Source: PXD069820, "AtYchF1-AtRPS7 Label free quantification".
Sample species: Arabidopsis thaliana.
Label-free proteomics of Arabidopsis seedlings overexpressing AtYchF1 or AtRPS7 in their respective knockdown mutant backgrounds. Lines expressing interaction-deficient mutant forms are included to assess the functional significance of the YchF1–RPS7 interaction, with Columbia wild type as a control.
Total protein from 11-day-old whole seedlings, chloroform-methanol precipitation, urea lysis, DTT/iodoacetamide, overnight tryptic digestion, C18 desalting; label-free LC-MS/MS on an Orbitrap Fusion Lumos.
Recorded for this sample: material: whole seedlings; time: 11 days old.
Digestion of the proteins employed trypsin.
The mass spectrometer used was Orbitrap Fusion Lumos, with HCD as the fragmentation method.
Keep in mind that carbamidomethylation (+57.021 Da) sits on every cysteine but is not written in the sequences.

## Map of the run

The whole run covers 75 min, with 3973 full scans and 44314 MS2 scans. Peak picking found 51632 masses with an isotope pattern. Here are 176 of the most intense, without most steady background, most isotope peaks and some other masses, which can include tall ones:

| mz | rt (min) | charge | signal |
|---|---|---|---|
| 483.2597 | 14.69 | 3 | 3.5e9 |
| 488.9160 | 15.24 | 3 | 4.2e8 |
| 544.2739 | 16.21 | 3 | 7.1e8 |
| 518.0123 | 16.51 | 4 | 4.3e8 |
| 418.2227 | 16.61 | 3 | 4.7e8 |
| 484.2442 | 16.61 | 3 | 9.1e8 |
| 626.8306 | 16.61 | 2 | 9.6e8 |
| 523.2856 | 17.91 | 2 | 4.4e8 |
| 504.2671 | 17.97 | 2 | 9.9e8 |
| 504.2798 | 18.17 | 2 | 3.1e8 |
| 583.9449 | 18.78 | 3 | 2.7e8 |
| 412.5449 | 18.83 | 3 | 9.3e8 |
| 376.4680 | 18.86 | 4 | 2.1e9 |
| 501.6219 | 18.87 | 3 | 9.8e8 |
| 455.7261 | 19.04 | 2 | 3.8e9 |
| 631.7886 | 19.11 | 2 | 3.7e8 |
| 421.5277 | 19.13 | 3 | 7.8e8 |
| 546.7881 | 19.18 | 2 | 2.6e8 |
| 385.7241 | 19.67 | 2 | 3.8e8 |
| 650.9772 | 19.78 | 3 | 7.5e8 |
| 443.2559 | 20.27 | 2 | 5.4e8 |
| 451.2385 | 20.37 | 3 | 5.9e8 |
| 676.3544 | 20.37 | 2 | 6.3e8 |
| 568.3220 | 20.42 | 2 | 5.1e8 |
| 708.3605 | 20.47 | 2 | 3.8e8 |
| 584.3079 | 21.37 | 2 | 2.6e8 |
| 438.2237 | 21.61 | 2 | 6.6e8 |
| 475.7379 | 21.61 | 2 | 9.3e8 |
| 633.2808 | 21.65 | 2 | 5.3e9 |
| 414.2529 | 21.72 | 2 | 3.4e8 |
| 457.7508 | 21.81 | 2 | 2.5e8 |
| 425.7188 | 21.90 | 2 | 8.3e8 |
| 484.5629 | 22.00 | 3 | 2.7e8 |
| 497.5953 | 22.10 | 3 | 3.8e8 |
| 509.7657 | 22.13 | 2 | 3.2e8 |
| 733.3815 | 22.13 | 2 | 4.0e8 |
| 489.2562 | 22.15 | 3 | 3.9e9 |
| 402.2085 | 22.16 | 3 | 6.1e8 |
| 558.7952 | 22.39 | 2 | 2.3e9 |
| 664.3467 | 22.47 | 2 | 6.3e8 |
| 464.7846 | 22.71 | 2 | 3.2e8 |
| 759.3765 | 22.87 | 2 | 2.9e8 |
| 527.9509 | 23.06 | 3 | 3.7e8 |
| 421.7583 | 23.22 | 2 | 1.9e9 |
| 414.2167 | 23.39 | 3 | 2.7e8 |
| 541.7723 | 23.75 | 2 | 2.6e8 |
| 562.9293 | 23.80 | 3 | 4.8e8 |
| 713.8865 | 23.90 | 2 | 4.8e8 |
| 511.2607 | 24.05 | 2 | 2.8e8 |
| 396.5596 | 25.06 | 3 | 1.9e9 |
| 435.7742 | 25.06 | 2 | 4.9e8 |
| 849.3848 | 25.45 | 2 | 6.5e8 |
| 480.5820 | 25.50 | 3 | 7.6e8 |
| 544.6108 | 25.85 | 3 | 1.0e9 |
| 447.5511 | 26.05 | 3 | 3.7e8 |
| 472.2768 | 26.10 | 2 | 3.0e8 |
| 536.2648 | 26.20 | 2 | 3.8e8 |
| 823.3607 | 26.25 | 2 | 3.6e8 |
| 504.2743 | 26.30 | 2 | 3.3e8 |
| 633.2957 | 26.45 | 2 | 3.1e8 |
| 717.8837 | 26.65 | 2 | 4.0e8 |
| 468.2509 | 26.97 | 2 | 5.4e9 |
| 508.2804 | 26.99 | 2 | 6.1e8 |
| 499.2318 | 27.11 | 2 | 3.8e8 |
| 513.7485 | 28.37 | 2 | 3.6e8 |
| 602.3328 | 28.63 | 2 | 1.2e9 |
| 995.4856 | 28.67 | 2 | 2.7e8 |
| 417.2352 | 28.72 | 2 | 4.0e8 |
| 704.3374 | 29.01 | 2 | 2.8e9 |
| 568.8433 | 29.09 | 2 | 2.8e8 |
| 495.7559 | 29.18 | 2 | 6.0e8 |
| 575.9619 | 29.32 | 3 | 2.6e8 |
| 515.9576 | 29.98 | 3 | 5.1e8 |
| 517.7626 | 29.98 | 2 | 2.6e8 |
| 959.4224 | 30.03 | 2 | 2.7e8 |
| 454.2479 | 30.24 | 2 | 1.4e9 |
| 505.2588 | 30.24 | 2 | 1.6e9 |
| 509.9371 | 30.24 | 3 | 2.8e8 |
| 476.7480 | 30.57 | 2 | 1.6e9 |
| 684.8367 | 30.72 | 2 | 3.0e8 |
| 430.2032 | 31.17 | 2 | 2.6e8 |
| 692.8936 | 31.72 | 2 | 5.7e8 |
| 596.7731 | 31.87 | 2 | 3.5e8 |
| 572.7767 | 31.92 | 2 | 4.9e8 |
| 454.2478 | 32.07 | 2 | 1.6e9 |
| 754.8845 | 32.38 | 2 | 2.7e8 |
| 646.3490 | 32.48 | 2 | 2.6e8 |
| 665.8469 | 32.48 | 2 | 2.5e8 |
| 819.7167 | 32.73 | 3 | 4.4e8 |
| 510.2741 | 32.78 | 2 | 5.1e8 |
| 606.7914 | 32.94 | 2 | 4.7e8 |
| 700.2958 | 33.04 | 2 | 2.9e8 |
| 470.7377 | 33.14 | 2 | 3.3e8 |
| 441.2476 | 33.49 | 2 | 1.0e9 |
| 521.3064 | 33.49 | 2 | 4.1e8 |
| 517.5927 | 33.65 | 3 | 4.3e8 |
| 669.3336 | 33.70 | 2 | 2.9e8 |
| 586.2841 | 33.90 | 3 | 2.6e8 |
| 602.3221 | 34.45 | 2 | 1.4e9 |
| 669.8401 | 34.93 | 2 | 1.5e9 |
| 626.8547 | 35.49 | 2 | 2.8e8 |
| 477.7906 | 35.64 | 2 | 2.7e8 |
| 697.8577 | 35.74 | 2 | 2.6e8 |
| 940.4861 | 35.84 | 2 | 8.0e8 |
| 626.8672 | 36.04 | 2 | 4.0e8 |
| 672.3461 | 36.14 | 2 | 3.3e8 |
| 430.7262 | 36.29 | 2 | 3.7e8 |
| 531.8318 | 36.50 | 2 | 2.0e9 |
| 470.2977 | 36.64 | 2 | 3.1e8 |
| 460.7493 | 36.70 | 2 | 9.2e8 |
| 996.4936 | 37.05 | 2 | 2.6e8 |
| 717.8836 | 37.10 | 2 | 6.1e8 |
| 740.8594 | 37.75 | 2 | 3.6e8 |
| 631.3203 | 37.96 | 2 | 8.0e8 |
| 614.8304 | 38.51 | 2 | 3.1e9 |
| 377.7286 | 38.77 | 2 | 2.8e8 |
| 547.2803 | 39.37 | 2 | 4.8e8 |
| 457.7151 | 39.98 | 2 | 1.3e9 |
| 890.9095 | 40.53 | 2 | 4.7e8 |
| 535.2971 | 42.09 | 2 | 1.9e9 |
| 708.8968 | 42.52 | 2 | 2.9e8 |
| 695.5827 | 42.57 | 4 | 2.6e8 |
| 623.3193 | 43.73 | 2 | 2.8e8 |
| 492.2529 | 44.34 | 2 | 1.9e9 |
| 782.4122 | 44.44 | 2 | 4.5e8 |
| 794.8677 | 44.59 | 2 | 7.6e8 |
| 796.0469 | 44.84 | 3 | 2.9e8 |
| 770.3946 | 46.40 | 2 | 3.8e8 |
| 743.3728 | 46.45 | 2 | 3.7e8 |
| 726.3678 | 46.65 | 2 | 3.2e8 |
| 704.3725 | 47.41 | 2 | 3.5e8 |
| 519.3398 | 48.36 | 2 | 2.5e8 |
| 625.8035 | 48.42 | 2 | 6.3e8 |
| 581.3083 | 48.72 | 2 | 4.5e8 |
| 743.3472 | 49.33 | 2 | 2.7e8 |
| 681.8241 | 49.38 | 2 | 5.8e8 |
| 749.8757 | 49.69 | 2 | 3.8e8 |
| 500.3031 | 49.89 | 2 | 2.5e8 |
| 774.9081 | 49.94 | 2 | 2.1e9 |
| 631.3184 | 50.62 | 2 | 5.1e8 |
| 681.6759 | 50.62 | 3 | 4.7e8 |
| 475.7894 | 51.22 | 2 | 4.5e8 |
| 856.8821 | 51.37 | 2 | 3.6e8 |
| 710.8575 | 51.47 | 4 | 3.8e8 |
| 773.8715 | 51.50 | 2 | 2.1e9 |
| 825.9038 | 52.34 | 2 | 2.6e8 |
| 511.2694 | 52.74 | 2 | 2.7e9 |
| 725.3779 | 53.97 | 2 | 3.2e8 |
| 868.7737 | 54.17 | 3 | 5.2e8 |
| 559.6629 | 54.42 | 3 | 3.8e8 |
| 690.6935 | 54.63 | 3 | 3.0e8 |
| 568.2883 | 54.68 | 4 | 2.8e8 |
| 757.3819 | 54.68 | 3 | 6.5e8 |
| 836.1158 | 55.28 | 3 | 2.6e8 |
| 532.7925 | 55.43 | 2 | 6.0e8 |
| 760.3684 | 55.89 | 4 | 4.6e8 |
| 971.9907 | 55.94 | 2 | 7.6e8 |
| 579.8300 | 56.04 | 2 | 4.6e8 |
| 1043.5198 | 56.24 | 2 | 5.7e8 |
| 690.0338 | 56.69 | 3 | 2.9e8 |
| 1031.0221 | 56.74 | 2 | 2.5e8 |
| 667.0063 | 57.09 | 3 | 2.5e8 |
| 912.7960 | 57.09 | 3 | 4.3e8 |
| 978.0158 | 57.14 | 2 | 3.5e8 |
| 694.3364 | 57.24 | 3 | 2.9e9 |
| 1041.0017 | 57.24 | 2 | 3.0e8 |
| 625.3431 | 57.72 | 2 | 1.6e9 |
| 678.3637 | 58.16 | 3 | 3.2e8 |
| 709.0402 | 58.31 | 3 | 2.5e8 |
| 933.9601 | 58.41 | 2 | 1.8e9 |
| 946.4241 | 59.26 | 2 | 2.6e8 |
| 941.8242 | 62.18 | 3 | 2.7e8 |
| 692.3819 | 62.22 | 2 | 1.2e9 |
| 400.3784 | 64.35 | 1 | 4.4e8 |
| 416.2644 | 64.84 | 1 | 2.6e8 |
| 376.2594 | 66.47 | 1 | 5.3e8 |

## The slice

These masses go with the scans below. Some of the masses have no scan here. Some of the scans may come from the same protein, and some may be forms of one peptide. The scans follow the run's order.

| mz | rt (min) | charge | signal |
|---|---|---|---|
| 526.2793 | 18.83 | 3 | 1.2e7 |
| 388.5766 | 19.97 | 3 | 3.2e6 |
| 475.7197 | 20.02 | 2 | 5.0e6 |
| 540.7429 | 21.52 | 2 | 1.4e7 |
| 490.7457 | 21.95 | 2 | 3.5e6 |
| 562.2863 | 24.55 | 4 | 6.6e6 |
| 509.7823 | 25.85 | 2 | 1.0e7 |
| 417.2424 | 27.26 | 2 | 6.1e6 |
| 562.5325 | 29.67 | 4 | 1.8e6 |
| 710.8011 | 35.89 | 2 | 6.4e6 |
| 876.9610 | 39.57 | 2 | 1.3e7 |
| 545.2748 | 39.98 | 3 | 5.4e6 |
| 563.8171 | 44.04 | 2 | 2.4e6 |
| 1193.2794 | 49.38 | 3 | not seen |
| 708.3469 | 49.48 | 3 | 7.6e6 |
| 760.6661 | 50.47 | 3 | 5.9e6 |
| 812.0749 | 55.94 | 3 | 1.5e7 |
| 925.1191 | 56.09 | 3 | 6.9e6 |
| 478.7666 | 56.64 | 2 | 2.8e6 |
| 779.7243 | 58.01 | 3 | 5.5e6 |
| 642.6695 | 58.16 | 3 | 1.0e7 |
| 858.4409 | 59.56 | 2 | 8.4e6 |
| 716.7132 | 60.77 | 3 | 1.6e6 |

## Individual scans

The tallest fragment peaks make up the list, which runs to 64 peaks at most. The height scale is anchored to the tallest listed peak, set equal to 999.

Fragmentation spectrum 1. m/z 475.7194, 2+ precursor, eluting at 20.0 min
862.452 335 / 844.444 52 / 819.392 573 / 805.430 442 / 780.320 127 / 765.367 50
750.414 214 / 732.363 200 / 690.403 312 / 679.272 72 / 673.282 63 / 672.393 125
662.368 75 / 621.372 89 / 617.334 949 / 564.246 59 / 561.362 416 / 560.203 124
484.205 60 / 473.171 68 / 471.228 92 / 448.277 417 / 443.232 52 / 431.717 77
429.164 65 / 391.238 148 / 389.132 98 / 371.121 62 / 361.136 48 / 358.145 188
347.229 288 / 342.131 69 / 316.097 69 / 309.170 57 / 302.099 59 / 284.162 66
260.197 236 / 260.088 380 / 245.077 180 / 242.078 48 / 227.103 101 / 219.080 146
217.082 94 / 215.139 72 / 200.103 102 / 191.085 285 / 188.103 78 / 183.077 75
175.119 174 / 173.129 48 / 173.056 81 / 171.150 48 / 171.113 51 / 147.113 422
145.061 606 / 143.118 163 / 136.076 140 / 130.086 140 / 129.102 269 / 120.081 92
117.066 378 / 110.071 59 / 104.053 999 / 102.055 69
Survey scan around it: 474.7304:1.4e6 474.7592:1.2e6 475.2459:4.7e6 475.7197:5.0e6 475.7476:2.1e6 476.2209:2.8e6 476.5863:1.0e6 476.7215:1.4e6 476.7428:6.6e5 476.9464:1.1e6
Assigned peaks: 102.055 (immonium E), 104.053 (immonium M), 129.102 (y1-H2O), 130.086 (y1-NH3), 147.113 (y1), 191.085 (a2), 219.080 (b2), 260.197 (y2), 309.170 (y5++), 316.097 (b3-H2O), 342.131 (DPE internal), 358.145 (PEM internal), 391.238 (y3), 429.164 (SDPE internal), 471.228 (PEMI internal), 473.171 (DPEM internal), 560.203 (b5), 617.334 (y5), 732.363 (y6), 819.392 (y7)
Peptide call: MSDPEMIK
Est. probability: 99%
Other possibilities: n/a
Probable co-eluting peptide: SGDELTSLK, 2+, precursor 475.25. Ions: 145.061 (b2), 260.088 (b3), 347.229 (y3), 389.132 (b4), 448.277 (y4), 561.362 (y5), 690.403 (y6), 805.430 (y7), 862.452 (y8)

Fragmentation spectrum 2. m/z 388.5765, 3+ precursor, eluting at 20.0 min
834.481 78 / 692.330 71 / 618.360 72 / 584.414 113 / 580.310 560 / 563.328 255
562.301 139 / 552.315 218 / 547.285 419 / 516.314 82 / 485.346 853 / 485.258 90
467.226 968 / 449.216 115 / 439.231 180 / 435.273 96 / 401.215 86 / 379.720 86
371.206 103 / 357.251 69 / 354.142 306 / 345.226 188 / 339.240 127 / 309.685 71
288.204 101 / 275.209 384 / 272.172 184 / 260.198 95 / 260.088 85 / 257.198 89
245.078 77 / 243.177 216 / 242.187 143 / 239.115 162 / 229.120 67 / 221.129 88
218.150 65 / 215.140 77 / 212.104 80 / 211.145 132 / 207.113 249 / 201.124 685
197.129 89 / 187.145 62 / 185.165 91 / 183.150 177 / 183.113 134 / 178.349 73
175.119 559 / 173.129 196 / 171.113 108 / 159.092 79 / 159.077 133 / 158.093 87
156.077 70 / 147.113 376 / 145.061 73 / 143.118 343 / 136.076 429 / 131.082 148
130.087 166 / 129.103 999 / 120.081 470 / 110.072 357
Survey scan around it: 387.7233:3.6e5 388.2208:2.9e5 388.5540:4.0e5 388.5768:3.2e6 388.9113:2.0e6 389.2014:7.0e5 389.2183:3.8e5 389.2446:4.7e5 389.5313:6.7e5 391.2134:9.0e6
Assigned peaks: 110.072 (immonium H), 129.103 (y1-H2O), 130.087 (y1-NH3), 147.113 (y1), 239.115 (b2), 243.177 (y4++), 257.198 (y2-H2O), 275.209 (y2), 339.240 (PLK internal), 354.142 (b3), 439.231 (a4), 449.216 (b4-H2O), 467.226 (b4), 485.346 (y4), 552.315 (a5), 562.301 (b5-H2O), 580.310 (b5), 584.414 (y5)
Peptide call: HTDLIVPLKK
Est. probability: 99%
Other possibilities: n/a

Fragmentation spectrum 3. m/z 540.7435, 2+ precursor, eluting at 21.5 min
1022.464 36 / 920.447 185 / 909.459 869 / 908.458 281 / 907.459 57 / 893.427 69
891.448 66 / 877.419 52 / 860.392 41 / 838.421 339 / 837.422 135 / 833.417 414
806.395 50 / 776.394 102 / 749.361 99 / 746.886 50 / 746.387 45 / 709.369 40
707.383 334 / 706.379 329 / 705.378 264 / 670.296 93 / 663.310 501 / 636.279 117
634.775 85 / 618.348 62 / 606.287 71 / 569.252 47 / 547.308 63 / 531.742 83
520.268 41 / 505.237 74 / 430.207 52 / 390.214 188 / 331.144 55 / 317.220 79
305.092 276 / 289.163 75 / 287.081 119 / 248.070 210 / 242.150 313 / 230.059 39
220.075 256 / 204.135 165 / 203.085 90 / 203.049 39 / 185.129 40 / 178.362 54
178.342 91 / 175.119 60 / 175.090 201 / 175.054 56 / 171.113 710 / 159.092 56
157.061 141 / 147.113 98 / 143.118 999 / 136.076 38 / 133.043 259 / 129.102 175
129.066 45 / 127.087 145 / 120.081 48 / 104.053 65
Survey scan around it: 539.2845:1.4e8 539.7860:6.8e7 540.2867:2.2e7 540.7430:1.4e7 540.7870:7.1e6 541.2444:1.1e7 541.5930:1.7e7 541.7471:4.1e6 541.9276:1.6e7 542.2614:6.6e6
Assigned peaks: 129.102 (y1-H2O), 133.043 (a1), 147.113 (y1), 159.092 (immonium W), 204.135 (y2), 220.075 (a2), 230.059 (b2-H2O), 248.070 (b2), 287.081 (b3-H2O), 305.092 (b3), 390.214 (y3), 531.742 (parent-H2O++), 606.287 (y5), 663.310 (y6), 776.394 (y7), 833.417 (y8), 920.447 (y9)
Peptide call: CSGLGSEWGK
Est. probability: 99%
Other possibilities: n/a
Probable co-eluting peptide: AVAMSATEGLK, 2+, precursor 539.28. Ions: 171.113 (b2), 242.150 (b3), 317.220 (y3), 547.308 (y5), 618.348 (y6), 705.378 (y7), 907.459 (y9)

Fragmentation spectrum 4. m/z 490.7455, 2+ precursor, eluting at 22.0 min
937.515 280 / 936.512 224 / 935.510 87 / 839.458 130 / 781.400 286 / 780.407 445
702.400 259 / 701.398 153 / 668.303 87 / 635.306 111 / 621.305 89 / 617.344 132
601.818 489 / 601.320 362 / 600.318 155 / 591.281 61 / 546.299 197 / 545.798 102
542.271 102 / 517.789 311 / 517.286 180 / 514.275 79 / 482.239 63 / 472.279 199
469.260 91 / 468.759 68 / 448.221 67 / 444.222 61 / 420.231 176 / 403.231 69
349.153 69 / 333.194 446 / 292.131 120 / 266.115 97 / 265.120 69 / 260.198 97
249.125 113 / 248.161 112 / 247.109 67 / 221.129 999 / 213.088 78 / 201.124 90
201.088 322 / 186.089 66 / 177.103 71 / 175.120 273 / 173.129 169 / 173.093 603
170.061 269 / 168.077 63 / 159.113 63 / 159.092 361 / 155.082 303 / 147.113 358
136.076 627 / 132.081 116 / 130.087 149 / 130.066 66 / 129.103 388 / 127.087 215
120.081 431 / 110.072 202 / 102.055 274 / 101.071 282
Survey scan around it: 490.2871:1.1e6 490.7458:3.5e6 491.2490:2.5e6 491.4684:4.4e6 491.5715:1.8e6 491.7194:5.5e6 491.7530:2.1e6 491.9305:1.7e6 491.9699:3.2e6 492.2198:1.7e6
Assigned peaks: 101.071 (immonium Q), 102.055 (immonium E), 129.103 (y1-H2O), 130.087 (y1-NH3), 136.076 (immonium Y), 147.113 (y1), 159.092 (immonium W), 173.093 (a2), 201.088 (b2), 333.194 (y2), 349.153 (YQG internal), 448.221 (YQGV internal), 482.239 (parent-NH3++), 600.318 (y5-NH3), 617.344 (y5), 780.407 (y6)
Peptide call: AEYQGVWK
Est. probability: 95%
Other possibilities: n/a

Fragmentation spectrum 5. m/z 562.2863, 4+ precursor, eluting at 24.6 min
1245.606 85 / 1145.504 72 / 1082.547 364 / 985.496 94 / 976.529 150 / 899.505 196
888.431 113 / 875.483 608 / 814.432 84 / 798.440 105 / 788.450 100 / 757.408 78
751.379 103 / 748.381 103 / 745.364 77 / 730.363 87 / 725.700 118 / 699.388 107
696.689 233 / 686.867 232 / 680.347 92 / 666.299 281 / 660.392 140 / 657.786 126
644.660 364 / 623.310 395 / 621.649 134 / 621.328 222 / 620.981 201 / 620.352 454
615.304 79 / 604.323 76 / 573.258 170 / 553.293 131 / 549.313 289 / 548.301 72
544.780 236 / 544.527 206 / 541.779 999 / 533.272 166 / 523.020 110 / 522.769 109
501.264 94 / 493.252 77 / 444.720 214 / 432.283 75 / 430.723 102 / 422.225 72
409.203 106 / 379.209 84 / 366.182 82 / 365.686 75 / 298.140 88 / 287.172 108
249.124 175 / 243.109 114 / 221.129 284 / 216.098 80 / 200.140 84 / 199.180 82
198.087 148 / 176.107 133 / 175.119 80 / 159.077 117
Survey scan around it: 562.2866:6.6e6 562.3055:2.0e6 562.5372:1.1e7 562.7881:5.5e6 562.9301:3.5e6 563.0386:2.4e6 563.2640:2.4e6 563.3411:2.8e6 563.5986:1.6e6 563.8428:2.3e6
Assigned peaks: 159.077 (b2), 175.119 (y1), 198.087 (b3-H2O), 216.098 (b3), 379.209 (y6++), 444.720 (b9++), 493.252 (y9++), 501.264 (b10++), 522.769 (y19++++), 523.020 (y19++++ 13C), 541.779 (y10++), 544.527 (y20++++), 544.780 (y20++++ 13C), 549.313 (y4), 620.352 (y5), 620.981 (y16+++), 623.310 (y11++), 644.660 (y17+++), 696.689 (y19+++), 725.700 (y20+++), 745.364 (b15++), 748.381 (y13++), 751.379 (b8), 757.408 (y6), 814.432 (y7), 888.431 (b9), 985.496 (y9), 1082.547 (y10), 1245.606 (y11)
Peptide call: ASGVAHEVHIYPGNGHAFLNR
Est. probability: 99%
Other possibilities: n/a

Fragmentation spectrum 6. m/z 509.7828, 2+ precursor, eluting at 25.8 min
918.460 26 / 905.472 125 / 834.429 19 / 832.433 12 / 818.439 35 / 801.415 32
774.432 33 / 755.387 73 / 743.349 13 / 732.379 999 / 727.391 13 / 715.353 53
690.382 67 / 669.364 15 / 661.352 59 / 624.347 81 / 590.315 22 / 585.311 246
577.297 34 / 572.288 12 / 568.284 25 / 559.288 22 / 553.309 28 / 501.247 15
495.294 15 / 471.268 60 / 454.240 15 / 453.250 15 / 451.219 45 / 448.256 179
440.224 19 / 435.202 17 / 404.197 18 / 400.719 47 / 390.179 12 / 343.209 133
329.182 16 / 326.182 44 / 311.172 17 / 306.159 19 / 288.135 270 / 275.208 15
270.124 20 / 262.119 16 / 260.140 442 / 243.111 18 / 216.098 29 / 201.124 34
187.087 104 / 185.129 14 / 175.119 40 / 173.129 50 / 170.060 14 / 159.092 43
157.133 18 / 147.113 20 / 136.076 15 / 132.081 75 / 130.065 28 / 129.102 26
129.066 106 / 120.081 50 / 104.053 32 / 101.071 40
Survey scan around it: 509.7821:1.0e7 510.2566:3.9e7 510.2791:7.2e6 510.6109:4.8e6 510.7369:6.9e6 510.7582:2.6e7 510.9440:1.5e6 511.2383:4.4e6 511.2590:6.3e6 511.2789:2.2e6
Assigned peaks: 101.071 (immonium Q), 120.081 (immonium F), 129.102 (y1-H2O), 147.113 (y1), 173.129 (a2), 201.124 (b2), 311.172 (b3-H2O), 329.182 (b3), 400.719 (y7-H2O++), 448.256 (y4), 559.288 (y5-H2O), 577.297 (y5), 690.382 (y6), 801.415 (y7-NH3), 818.439 (y7), 905.472 (y8)
Peptide call: ISQLEPGFK
Est. probability: 99%
Other possibilities: n/a
Probable co-eluting peptide: DRPAIAMIADAEKK, 3+, precursor 510.28. Ions: 275.208 (y2), 440.224 (b4), 553.309 (b5), 590.315 (y5), 624.347 (b6), 661.352 (y6), 755.387 (b7), 774.432 (y7)

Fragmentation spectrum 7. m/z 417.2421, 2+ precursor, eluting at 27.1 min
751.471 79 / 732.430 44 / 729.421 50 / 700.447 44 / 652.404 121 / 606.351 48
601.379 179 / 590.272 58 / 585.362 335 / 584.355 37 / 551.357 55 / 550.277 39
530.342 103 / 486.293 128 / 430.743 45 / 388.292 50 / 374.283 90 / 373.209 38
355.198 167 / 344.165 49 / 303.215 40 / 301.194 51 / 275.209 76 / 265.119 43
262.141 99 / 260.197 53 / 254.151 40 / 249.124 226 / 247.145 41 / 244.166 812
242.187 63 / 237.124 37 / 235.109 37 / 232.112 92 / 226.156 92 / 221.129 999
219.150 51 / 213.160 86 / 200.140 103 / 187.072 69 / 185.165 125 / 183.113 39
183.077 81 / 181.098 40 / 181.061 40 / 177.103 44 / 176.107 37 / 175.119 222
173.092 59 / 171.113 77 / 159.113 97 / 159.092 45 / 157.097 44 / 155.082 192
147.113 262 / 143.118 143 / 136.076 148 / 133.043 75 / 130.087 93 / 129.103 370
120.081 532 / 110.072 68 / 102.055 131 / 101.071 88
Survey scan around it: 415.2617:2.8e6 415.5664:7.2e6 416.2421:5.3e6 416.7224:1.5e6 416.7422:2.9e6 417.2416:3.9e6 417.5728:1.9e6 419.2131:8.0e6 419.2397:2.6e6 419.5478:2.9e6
Assigned peaks: 102.055 (immonium E), 120.081 (immonium F), 129.103 (y1-H2O), 130.087 (y1-NH3), 147.113 (y1), 185.165 (VL-CO internal), 213.160 (VL internal), 219.150 (FV-CO internal), 221.129 (a2), 226.156 (y2-H2O), 244.166 (y2), 247.145 (FV internal), 249.124 (b2), 355.198 (y3-H2O), 373.209 (y3), 486.293 (y4), 585.362 (y5), 732.430 (y6)
Peptide call: TFVLEPK
Est. probability: 99%
Other possibilities: n/a
Probable co-eluting peptide: EAEGIVTYLKK, 3+, precursor 417.57. Ions: 275.209 (y2), 388.292 (y3), 551.357 (y4), 652.404 (y5), 751.471 (y6)

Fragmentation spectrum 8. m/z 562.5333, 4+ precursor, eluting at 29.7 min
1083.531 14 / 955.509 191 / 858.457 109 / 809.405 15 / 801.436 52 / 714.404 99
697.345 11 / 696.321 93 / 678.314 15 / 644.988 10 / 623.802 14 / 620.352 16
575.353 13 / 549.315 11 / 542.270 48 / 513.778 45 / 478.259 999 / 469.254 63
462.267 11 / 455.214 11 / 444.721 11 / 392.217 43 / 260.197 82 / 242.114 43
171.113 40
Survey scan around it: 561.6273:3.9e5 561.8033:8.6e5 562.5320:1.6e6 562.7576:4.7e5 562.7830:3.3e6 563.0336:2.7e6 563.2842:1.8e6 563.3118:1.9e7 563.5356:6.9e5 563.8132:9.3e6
Against scan 5, the neutral mass is about 0.99 Da heavier. Shared peaks include scan 5's b9++, y4 and y5. Shifted by that mass, divided by the ion's charge: that scan's y10 to 1083.531, y10++ to 542.270, y11++ to 623.802, y17+++ to 644.988.
Assigned peaks: 444.721 (b9++), 542.270 (y10++), 549.315 (y4), 620.352 (y5), 623.802 (y11++), 644.988 (y17+++), 1083.531 (y10)
Peptide call: ASGVAHEVHIYPGN(+0.98)GHAFLNR
Est. probability: 80%
Other possibilities: none of these (20%)

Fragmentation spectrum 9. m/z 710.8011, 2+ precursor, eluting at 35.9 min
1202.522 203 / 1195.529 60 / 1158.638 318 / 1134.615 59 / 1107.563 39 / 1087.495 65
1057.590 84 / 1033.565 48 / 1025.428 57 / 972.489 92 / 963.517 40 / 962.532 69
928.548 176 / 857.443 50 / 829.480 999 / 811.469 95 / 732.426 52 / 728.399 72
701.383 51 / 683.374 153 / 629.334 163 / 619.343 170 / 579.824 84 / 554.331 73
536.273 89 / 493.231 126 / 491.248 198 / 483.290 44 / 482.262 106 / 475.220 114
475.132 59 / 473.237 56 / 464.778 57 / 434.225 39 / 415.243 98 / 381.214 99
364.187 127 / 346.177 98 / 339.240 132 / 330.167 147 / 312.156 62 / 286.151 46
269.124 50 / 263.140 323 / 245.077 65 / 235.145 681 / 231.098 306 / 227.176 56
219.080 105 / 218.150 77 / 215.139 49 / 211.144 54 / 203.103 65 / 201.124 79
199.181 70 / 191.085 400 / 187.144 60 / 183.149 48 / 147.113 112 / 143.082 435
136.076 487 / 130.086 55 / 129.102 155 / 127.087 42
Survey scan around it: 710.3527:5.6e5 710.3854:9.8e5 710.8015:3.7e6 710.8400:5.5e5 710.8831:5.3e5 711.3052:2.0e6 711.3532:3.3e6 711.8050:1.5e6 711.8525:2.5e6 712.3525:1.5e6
Assigned peaks: 129.102 (y1-H2O), 130.086 (y1-NH3), 136.076 (immonium Y), 147.113 (y1), 191.085 (a2), 201.124 (y2-NH3), 218.150 (y2), 219.080 (b2), 364.187 (y3-NH3), 381.214 (y3), 475.132 (DDDE internal), 482.262 (y4), 629.334 (y5), 728.399 (y6), 857.443 (y7), 1087.495 (y9), 1202.522 (y10)
Peptide call: SMDDDEVFTYAK
Est. probability: 99%
Other possibilities: n/a

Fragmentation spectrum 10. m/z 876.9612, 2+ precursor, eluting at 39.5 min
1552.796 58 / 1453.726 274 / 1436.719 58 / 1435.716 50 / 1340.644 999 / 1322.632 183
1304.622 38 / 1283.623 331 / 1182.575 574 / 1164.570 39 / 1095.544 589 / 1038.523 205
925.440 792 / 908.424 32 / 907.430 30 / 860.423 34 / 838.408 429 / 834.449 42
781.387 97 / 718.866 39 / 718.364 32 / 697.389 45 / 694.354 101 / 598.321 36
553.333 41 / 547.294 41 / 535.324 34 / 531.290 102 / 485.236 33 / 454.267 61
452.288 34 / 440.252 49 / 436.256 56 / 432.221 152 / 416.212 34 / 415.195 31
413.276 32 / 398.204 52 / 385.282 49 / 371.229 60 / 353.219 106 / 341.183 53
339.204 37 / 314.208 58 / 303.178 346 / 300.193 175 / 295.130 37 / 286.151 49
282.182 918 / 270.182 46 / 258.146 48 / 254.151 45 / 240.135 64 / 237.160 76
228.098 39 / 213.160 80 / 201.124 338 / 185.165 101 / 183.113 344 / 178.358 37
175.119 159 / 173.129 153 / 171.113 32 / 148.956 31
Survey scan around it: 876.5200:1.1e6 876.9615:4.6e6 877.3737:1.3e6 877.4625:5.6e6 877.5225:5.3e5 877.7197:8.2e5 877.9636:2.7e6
Assigned peaks: 171.113 (LG internal), 173.129 (a2), 175.119 (y1), 183.113 (b2-H2O), 185.165 (VL-CO internal), 201.124 (b2), 213.160 (VL internal), 240.135 (SGL-H2O internal), 258.146 (SGL internal), 270.182 (VLG internal), 282.182 (b3-H2O), 286.151 (y2-NH3), 300.193 (b3), 303.178 (y2), 314.208 (TVL internal), 371.229 (TVLG internal), 385.282 (a4), 413.276 (b4), 415.195 (y3-NH3), 432.221 (y3), 452.288 (b5-H2O), 531.290 (y4), 553.333 (b6-H2O), 694.354 (y5), 697.389 (b8-H2O), 718.364 (y14-H2O++), 718.866 (y14-H2O++ 13C), 781.387 (y6), 838.408 (y7), 907.430 (y8-H2O), 925.440 (y8), 1038.523 (y9), 1095.544 (y10), 1164.570 (y11-H2O), 1182.575 (y11), 1283.623 (y12), 1322.632 (y13-H2O), 1340.644 (y13), 1435.716 (y14-H2O), 1436.719 (y14-H2O 13C), 1453.726 (y14), 1552.796 (y15)
Peptide call: VTVLGTSGLSGSYVEQR
Est. probability: 99%
Other possibilities: n/a

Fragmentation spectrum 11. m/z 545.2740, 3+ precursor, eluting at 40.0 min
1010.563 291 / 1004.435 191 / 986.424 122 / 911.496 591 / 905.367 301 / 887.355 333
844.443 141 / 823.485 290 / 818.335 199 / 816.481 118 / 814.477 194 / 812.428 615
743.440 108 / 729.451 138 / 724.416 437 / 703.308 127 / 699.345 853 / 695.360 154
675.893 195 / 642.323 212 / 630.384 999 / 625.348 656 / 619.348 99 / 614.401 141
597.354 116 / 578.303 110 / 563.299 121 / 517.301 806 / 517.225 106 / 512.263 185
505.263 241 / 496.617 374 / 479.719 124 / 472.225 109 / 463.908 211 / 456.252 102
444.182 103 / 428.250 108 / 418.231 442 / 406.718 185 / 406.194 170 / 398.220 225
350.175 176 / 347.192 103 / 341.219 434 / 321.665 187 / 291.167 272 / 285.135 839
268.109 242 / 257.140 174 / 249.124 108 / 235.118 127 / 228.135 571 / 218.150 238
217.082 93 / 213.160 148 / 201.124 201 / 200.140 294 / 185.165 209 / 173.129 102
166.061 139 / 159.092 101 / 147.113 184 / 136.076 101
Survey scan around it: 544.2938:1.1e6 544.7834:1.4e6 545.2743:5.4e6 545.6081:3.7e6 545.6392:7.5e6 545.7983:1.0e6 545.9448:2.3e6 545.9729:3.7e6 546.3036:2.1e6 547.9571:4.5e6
Assigned peaks: 147.113 (y1), 159.092 (immonium W), 200.140 (y2-H2O), 201.124 (y2-NH3), 218.150 (y2), 347.192 (y3), 418.231 (y4), 444.182 (b8-H2O++), 517.225 (b5), 517.301 (y5), 630.384 (y6), 703.308 (b6), 729.451 (y7), 816.481 (y8), 818.335 (b7), 887.355 (b8-H2O), 905.367 (b8), 986.424 (b9-H2O), 1004.435 (b9)
Peptide call: DGKTDWDSVIVAEAK
Est. probability: 99%
Other possibilities: n/a

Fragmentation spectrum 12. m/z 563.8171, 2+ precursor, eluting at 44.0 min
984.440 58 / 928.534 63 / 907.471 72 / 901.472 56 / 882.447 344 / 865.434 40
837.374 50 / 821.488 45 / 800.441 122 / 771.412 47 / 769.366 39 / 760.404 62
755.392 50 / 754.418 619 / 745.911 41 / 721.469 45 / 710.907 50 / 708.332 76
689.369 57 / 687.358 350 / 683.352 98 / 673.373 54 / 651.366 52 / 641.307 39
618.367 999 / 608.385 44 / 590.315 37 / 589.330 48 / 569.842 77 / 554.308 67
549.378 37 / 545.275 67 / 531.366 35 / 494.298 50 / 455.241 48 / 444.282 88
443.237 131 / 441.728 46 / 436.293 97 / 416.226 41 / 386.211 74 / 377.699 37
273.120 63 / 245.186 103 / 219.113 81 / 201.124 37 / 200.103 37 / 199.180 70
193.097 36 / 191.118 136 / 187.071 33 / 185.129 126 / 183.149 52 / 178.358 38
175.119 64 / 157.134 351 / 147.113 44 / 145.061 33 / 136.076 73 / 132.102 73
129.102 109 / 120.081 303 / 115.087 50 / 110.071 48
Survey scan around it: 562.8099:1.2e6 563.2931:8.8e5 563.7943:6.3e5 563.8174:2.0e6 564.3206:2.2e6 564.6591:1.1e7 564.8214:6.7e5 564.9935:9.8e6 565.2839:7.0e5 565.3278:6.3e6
Assigned peaks: 110.071 (immonium H), 120.081 (immonium F), 132.102 (y1), 245.186 (y2), 377.699 (b7++), 441.728 (b8++), 444.282 (y4), 455.241 (b4), 554.308 (b5), 683.352 (b6), 882.447 (b8)
Peptide call: IGHFVEAQIL
Est. probability: 99%
Other possibilities: n/a

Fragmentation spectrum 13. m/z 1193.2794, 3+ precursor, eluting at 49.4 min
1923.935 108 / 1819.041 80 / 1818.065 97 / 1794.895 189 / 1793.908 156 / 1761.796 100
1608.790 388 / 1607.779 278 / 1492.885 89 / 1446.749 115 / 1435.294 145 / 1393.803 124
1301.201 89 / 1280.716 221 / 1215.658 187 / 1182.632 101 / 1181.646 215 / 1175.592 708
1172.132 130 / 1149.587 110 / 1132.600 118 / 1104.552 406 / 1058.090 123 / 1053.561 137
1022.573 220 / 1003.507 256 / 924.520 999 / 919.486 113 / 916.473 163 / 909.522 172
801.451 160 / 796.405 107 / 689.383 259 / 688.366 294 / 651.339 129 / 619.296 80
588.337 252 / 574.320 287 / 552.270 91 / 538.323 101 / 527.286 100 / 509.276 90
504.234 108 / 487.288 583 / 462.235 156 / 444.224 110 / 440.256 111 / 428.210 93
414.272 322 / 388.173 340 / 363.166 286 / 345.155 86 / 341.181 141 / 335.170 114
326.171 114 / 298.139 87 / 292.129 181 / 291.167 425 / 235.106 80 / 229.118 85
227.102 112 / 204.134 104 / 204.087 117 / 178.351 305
Assigned peaks: 298.139 (EAP internal), 326.171 (EPV internal), 341.181 (PTAA internal), 414.272 (y4), 527.286 (y10++), 538.323 (PVEVI internal), 552.270 (PEPVE internal), 651.339 (PEPVEV internal), 909.522 (y17++), 924.520 (y9), 1022.573 (y19++), 1053.561 (y10), 1058.090 (y20++), 1172.132 (y22++), 1181.646 (y11), 1215.658 (y23++), 1280.716 (y12), 1393.803 (y13), 1435.294 (y28++), 1492.885 (y14), 1818.065 (y17)
Peptide call: SSDSGSTSPTAAVSVEAPEPVEVIVKEPPQSTPAVK
Est. probability: 90%
Other possibilities: n/a

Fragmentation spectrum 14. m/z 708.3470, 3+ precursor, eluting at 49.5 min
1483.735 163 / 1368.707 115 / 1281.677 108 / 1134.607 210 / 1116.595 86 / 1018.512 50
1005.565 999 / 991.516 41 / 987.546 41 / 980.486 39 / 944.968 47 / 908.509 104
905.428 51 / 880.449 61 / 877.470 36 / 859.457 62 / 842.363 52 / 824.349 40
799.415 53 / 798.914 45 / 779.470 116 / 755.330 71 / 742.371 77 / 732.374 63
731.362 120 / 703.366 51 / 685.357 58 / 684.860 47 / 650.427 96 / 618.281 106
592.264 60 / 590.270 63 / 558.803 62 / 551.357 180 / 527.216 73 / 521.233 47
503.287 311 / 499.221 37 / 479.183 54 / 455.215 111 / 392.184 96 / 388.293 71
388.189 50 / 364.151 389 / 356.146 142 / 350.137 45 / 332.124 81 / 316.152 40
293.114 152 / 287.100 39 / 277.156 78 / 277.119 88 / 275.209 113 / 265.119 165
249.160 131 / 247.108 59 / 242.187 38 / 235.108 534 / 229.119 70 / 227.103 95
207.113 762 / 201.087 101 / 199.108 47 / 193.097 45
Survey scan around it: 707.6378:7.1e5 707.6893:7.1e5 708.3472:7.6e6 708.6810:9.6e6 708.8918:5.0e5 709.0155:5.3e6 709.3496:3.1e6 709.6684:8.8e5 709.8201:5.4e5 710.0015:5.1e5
Assigned peaks: 199.108 (EP-CO internal), 201.087 (AE internal), 207.113 (a2), 227.103 (EP internal), 229.119 (LD internal), 235.108 (b2), 242.187 (LK internal), 249.160 (YL-CO internal), 265.119 (EY-CO internal), 275.209 (y2), 277.119 (FE internal), 277.156 (YL internal), 293.114 (EY internal), 316.152 (LDS internal), 332.124 (DSF-H2O internal), 350.137 (DSF internal), 356.146 (EPE internal), 364.151 (b3), 388.293 (y3), 392.184 (YLD internal), 455.215 (PEEV internal), 479.183 (DSFE internal), 499.221 (a4), 503.287 (y8++), 527.216 (b4), 551.357 (y4), 558.803 (y9-H2O++), 618.281 (PEEVY internal), 650.427 (y5), 684.860 (y11++), 685.357 (y11++ 13C), 731.362 (PEEVYL internal), 742.371 (y12++), 755.330 (b6), 779.470 (y6), 798.914 (y13++), 799.415 (y13++ 13C), 824.349 (b7-H2O), 842.363 (b7), 880.449 (y14++), 908.509 (y7), 944.968 (y15++), 980.486 (y16++), 987.546 (y8-H2O), 1005.565 (y8), 1116.595 (y9-H2O), 1134.607 (y9), 1281.677 (y10), 1368.707 (y11), 1483.735 (y12)
Peptide call: YAEYLDSFEPEEVYLKK
Est. probability: 99%
Other possibilities: n/a

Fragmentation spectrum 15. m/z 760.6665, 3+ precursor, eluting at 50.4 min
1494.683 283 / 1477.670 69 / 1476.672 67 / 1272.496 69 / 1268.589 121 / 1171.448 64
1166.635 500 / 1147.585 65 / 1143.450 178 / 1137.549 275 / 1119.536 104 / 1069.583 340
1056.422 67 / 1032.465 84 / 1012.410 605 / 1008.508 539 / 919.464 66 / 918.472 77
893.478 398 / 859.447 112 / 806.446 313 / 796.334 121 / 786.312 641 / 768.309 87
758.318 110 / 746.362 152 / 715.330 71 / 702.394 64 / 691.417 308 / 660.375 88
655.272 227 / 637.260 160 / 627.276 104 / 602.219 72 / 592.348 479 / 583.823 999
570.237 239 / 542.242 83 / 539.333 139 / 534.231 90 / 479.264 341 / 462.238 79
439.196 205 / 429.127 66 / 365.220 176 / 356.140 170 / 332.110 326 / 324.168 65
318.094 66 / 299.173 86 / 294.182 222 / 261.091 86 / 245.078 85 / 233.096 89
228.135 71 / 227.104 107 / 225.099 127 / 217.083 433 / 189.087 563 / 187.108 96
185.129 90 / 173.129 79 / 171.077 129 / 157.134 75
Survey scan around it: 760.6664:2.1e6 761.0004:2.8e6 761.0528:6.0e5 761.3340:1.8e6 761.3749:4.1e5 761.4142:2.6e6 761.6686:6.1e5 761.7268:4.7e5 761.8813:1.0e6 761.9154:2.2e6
Assigned peaks: 187.108 (VS internal), 189.087 (a2), 217.083 (b2), 225.099 (SH internal), 227.104 (PE internal), 228.135 (LN internal), 233.096 (EM-CO internal), 245.078 (ED internal), 261.091 (EM internal), 294.182 (y2), 299.173 (LNA internal), 318.094 (DSD internal), 324.168 (VSH internal), 332.110 (b3), 356.140 (SHM internal), 365.220 (y3), 439.196 (DVSH internal), 462.238 (y4-NH3), 479.264 (y4), 592.348 (y5), 602.219 (PEMED internal), 627.276 (a6), 637.260 (b6-H2O), 655.272 (b6), 691.417 (y6), 758.318 (a7), 768.309 (b7-H2O), 786.312 (b7), 806.446 (y7), 893.478 (y8), 1008.508 (y9), 1012.410 (b9), 1032.465 (y18++), 1119.536 (y10-H2O), 1137.549 (y10), 1143.450 (b10), 1268.589 (y11), 1272.496 (b11), 1476.672 (y13-H2O), 1477.670 (y13-NH3), 1494.683 (y13)
Peptide call: SEDVSHMPEMEDSDVLNAFK
Est. probability: 99%
Other possibilities: n/a

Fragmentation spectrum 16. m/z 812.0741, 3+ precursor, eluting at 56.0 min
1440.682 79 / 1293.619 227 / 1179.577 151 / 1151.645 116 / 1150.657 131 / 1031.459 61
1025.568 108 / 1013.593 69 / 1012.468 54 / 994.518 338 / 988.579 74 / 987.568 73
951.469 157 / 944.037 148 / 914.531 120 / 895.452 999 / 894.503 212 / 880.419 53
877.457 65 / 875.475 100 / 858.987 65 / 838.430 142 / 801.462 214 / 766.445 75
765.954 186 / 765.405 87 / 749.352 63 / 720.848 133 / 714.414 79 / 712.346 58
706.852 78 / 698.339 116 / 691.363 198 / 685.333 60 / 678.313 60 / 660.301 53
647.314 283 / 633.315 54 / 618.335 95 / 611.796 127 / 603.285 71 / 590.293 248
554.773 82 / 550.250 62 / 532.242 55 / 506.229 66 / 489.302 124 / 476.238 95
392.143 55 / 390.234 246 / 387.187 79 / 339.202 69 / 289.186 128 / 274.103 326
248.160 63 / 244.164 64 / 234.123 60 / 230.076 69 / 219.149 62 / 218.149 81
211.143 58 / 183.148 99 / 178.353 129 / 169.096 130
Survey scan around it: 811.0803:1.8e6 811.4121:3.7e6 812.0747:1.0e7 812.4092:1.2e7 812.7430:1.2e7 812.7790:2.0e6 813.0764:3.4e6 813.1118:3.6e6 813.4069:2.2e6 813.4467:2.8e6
Assigned peaks: 169.096 (b2), 183.148 (PI-CO internal), 211.143 (PI internal), 218.149 (y2), 230.076 (DN internal), 289.186 (y3), 339.202 (PIQ internal), 390.234 (y4), 476.238 (b9++), 489.302 (y5), 590.293 (b11++), 618.335 (b6), 647.314 (b12++), 691.363 (y7), 720.848 (b13++), 765.405 (b7), 838.430 (y8), 895.452 (y9), 951.469 (b9), 994.518 (y10), 1179.577 (b11), 1293.619 (b12), 1440.682 (b13)
Peptide call: APIQAHFGELDNFVGFSDVTAAK
Est. probability: 99%
Other possibilities: n/a
Probable co-eluting peptide: TGDLYVADAPLGLHVISPAGGLATK, 3+, precursor 812.78. Ions: 248.160 (y2), 274.103 (b3), 387.187 (b4), 550.250 (b5), 714.414 (y8), 914.531 (y10), 1013.593 (y11), 1150.657 (y12)

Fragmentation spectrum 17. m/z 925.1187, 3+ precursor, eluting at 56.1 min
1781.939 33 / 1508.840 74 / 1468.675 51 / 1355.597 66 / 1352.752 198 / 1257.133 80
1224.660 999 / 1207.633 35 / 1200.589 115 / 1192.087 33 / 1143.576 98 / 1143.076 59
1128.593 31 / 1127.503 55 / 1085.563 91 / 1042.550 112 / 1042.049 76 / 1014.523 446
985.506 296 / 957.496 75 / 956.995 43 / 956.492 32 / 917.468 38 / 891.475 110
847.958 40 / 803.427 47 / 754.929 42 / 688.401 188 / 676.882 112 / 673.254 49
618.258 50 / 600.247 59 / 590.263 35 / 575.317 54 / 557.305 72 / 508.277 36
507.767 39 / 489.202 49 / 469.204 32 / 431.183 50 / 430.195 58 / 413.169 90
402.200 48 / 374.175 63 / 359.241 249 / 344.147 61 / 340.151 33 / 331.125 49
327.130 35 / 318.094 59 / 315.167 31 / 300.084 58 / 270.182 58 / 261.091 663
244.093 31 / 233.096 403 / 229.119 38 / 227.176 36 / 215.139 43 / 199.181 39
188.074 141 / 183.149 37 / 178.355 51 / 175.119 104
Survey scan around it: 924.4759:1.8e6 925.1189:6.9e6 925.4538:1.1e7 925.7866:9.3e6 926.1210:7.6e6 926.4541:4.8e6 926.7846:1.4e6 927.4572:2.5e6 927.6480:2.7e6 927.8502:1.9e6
Assigned peaks: 175.119 (y1), 215.139 (IT internal), 229.119 (ID internal), 233.096 (a2), 244.093 (GEG internal), 261.091 (b2), 300.084 (DDS-H2O internal), 318.094 (DDS internal), 327.130 (PND internal), 331.125 (SGEG internal), 344.147 (IDD internal), 359.241 (y3), 374.175 (b3), 489.202 (b4), 507.767 (y9++), 557.305 (y5-H2O), 575.317 (y5), 673.254 (b6-H2O), 676.882 (y12++), 688.401 (y6), 754.929 (y14++), 803.427 (y7), 847.958 (y16++), 891.475 (y17++), 917.468 (y8), 956.995 (y18++), 957.496 (y18++ 13C), 985.506 (y19++), 1014.523 (y9), 1042.049 (y20++), 1042.550 (y20++ 13C), 1085.563 (y21++), 1143.076 (y22++), 1143.576 (y22++ 13C), 1192.087 (y23-NH3++), 1200.589 (y23++), 1207.633 (y11-NH3), 1224.660 (y11), 1257.133 (y24++), 1352.752 (y12), 1508.840 (y14), 1781.939 (y17)
Peptide call: MEIDDSIGMSGEGVKPLPNDITDALR
Est. probability: 99%
Other possibilities: n/a

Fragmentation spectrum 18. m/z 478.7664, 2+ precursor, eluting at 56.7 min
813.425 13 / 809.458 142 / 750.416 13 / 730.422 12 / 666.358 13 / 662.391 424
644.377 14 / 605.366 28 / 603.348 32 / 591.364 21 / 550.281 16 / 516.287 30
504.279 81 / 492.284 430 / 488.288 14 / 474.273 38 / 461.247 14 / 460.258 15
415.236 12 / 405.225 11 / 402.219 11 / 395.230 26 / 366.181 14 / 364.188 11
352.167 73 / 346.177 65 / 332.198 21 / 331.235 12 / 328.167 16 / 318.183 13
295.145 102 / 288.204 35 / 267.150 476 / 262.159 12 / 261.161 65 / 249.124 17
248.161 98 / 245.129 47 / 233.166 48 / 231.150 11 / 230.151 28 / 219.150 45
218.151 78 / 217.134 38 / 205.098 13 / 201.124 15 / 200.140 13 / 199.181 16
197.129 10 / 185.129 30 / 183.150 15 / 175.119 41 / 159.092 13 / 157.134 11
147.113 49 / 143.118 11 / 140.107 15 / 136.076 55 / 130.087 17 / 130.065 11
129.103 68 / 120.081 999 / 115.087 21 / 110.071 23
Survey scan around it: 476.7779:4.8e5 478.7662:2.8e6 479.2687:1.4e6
Assigned peaks: 120.081 (immonium F), 129.103 (y1-H2O), 130.087 (y1-NH3), 147.113 (y1), 205.098 (FG internal), 217.134 (PF-CO internal), 230.151 (y2-H2O), 245.129 (PF internal), 248.161 (y2), 249.124 (FT internal), 267.150 (a2), 295.145 (b2), 318.183 (FGL internal), 328.167 (PFT-H2O internal), 346.177 (PFT internal), 352.167 (b3), 395.230 (y3), 415.236 (FGLP internal), 474.273 (y4-H2O), 492.284 (y4), 605.366 (y5), 644.377 (y6-H2O), 662.391 (y6), 809.458 (y7)
Peptide call: FFGLPFTK
Est. probability: 99%
Other possibilities: n/a

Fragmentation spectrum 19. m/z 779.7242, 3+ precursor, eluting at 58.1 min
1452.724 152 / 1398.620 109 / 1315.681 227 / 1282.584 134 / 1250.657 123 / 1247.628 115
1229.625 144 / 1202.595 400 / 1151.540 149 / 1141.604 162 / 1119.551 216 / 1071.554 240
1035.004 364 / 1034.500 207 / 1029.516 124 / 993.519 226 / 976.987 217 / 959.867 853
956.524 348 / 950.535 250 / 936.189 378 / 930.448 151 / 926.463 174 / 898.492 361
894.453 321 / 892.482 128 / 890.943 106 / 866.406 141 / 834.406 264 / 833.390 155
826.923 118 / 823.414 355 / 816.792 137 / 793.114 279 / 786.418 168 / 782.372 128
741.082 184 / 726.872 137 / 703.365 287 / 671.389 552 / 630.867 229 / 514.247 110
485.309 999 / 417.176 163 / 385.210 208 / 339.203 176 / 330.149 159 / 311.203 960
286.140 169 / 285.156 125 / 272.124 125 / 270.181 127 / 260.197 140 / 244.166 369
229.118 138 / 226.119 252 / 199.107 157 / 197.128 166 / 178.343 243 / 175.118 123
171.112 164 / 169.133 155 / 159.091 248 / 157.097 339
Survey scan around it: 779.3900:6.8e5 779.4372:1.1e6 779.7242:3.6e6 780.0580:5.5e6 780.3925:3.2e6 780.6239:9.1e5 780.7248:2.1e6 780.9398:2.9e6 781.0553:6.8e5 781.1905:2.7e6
Assigned peaks: 157.097 (b2), 159.091 (immonium W), 226.119 (PGA internal), 260.197 (y2), 270.181 (b3), 272.124 (AEA internal), 286.140 (GLD internal), 339.203 (PGAI internal), 385.210 (b4), 485.309 (y5), 671.389 (y6), 726.872 (y13++), 786.418 (y7), 890.943 (y16++), 926.463 (y17++), 956.524 (y9), 976.987 (y18++), 1034.500 (y19++), 1035.004 (y19++ 13C), 1071.554 (y10), 1119.551 (y21++), 1202.595 (y11), 1315.681 (y12), 1452.724 (y13)
Peptide call: VGLDTAEAQHLMDGLDWPGAIK
Est. probability: 99%
Other possibilities: n/a
Probable co-eluting peptide: GVQYLNEIKDSVVAGFQWASK, 3+, precursor 780.41. Ions: 285.156 (b3), 823.414 (y7), 894.453 (y8), 993.519 (y9), 1247.628 (b11)

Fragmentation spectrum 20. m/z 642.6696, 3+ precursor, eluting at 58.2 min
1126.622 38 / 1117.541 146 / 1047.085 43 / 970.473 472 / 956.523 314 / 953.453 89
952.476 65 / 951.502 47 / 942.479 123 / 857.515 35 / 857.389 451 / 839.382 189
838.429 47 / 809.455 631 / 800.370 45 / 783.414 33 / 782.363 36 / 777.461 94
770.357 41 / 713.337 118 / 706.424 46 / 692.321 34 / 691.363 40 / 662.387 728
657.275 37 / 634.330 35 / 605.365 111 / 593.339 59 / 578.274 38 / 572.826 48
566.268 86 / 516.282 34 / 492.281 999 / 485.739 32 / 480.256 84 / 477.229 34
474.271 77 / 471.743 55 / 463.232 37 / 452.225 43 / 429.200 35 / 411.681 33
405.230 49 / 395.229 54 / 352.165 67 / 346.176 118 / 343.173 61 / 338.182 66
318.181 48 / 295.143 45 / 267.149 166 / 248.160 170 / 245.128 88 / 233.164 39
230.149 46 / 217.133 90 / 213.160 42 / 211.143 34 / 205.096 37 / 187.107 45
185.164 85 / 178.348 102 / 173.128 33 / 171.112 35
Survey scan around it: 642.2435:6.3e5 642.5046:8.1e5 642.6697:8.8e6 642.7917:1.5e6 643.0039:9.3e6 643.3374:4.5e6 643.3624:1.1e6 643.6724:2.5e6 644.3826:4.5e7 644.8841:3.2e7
Compared with scan 18, this peptide measures about 969.47 Da heavier. Recurring here: scan 18's y2, y3, y4, y5, y6 and y7.
Assigned peaks: 171.112 (GL internal), 173.128 (a2), 205.096 (FG internal), 211.143 (LP internal), 217.133 (PF-CO internal), 230.149 (y2-H2O), 245.128 (PF internal), 248.160 (y2), 267.149 (FF-CO internal), 295.143 (FF internal), 318.181 (GLF internal), 338.182 (b3), 346.176 (PFT internal), 352.165 (FFG internal), 395.229 (y3), 405.230 (y7++), 429.200 (b8++), 452.225 (b4), 474.271 (y4-H2O), 477.229 (b9-NH3++), 485.739 (b9++), 492.281 (y4), 566.268 (b5), 605.365 (y5), 662.387 (y6), 713.337 (b6), 782.363 (b7-H2O), 800.370 (b7), 809.455 (y7), 839.382 (b8-H2O), 857.389 (b8), 942.479 (a9), 953.453 (b9-NH3), 956.523 (y8), 970.473 (b9), 1117.541 (b10), 1126.622 (y10)
Peptide call: TVHNNFSGLFFGLPFTK
Est. probability: 99%
Other possibilities: n/a

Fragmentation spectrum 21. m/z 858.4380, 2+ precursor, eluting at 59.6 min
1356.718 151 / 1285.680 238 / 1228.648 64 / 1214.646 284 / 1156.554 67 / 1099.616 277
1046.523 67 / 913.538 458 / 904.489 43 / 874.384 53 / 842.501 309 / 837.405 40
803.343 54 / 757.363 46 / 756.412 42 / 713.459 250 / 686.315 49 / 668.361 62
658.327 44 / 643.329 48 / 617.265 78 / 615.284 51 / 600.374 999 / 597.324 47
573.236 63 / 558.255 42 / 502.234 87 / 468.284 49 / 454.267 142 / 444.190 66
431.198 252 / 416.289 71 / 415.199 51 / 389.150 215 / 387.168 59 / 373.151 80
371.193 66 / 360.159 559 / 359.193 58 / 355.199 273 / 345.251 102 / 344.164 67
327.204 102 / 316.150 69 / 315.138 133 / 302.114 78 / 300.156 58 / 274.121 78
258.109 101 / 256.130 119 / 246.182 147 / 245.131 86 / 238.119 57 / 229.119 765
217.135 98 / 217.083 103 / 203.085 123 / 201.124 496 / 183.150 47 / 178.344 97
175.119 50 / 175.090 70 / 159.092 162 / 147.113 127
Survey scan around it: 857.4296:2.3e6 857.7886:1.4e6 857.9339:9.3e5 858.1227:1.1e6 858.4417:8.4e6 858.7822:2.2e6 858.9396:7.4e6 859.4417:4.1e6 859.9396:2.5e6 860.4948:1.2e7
Assigned peaks: 147.113 (y1), 159.092 (immonium W), 175.090 (MA-CO internal), 201.124 (a2), 203.085 (MA internal), 229.119 (b2), 238.119 (PSA-H2O internal), 245.131 (LM internal), 246.182 (y2), 256.130 (PSA internal), 258.109 (AAD internal), 274.121 (MAA internal), 302.114 (DW internal), 345.251 (y3), 355.199 (PSAV internal), 360.159 (b3), 373.151 (ADW internal), 387.168 (WAE internal), 389.150 (MAAD internal), 416.289 (y4), 431.198 (b4), 444.190 (AADW internal), 454.267 (PSAVV internal), 502.234 (b5), 600.374 (y6), 617.265 (b6), 713.459 (y7), 803.343 (b7), 842.501 (y8), 874.384 (b8), 913.538 (y9), 1099.616 (y10), 1214.646 (y11), 1285.680 (y12), 1356.718 (y13)
Peptide call: DLMAADWAELPSAVVK
Est. probability: 99%
Other possibilities: n/a

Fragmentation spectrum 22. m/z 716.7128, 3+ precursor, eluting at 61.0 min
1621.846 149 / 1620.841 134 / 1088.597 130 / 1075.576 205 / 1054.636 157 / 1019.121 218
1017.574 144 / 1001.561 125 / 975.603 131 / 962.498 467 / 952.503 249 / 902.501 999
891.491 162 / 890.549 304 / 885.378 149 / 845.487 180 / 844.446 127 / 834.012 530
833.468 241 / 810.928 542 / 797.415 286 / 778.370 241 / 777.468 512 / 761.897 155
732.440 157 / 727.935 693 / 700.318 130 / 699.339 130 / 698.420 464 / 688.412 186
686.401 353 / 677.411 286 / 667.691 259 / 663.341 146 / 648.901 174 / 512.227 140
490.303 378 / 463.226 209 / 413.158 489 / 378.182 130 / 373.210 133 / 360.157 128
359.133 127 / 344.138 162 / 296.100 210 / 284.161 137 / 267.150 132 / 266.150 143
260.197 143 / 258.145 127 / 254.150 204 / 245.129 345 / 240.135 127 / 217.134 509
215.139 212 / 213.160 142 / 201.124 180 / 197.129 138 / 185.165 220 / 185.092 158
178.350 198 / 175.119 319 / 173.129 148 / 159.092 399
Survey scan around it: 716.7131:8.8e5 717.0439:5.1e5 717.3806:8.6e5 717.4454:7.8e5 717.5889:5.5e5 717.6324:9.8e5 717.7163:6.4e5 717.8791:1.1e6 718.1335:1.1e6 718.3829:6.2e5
Assigned peaks: 217.134 (a2), 245.129 (b2), 260.197 (y2), 667.691 (y18+++), 810.928 (y14++), 952.503 (y17++), 1017.574 (y9), 1620.841 (y14), 1621.846 (y14 13C)
Peptide call: FPPSVPFDMLSHVYTAVLK
Est. probability: 60%
Other possibilities: none of these (40%)

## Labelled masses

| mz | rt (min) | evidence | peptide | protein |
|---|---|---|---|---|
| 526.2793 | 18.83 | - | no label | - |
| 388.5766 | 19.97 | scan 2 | HTDLIVPLKK | MDF20.5 |
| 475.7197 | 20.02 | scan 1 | MSDPEMIK | PDX11 |
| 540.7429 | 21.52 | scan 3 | CSGLGSEWGK | SDH5 |
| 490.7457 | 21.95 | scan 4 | AEYQGVWK | At5g07340 |
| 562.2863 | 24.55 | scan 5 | ASGVAHEVHIYPGNGHAFLNR | Alpha/beta-Hydrolases superfamily protein (A0A1P8AZN3) |
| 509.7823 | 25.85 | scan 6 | ISQLEPGFK | Alpha/beta-Hydrolases superfamily protein (A0A1P8AZN3) |
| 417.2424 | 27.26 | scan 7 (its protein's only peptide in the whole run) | TFVLEPK | PFD1 (rests on one peptide) |
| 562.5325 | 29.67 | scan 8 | ASGVAHEVHIYPGN(+0.98)GHAFLNR (uncertain) | Alpha/beta-Hydrolases superfamily protein (A0A1P8AZN3), if the peptide is right |
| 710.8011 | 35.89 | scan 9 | SMDDDEVFTYAK | PDX11 |
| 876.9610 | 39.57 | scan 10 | VTVLGTSGLSGSYVEQR | SDH5 |
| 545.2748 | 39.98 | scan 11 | DGKTDWDSVIVAEAK | LIL3.1 |
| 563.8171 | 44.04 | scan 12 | IGHFVEAQIL | PDX11 (or a close relative) |
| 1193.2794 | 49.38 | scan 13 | SSDSGSTSPTAAVSVEAPEPVEVIVKEPPQSTPAVK | LIL3.1 |
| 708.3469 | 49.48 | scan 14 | YAEYLDSFEPEEVYLKK | SDH5 |
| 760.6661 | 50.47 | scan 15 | SEDVSHMPEMEDSDVLNAFK | SDH5 |
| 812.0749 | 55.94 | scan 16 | APIQAHFGELDNFVGFSDVTAAK | Alpha/beta-Hydrolases superfamily protein (A0A1P8AZN3) |
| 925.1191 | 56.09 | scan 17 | MEIDDSIGMSGEGVKPLPNDITDALR | SDH5 |
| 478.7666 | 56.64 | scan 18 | FFGLPFTK | STR9 |
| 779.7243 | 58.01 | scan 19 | VGLDTAEAQHLMDGLDWPGAIK | Alpha/beta-Hydrolases superfamily protein (A0A1P8AZN3) |
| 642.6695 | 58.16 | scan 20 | TVHNNFSGLFFGLPFTK | STR9 |
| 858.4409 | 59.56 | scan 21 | DLMAADWAELPSAVVK | SDH5 |
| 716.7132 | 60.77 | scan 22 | FPPSVPFDMLSHVYTAVLK (uncertain) | At5g07340, if the peptide is right |

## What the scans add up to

- Scans 1, 9 and 12: 3 peptides of Pyridoxal 5'-phosphate synthase subunit PDX1.1 (PDX11, O80448). These scans cover residues 78-85, 101-110 and 193-204 of its 309 residues. 1 of the peptides could also come from a close relative.
- Scans 3, 10, 14, 15, 17 and 21: 6 peptides of Succinate dehydrogenase subunit 5, mitochondrial (SDH5, Q9SX77). These scans cover residues 90-125, 166-191, 197-213 and 230-256 of its 257 residues.
- Scans 5, 6, 16 and 19: 4 peptides of Alpha/beta-Hydrolases superfamily protein (At2g32520, A0A1P8AZN3). These scans cover residues 129-137, 148-169, 230-252 and 260-280 of its 317 residues. Scan 8 may belong here too.
- Scans 11 and 13: 2 peptides of Light-harvesting complex-like protein 3 isotype 1, chloroplastic (LIL3.1, Q9SYX1). These scans cover residues 41-76 and 120-134 of its 262 residues.
- Scans 18 and 20: 2 peptides of Rhodanese-like domain-containing protein 9, chloroplastic (STR9, O48529). These scans cover residues 106-122 of its 234 residues.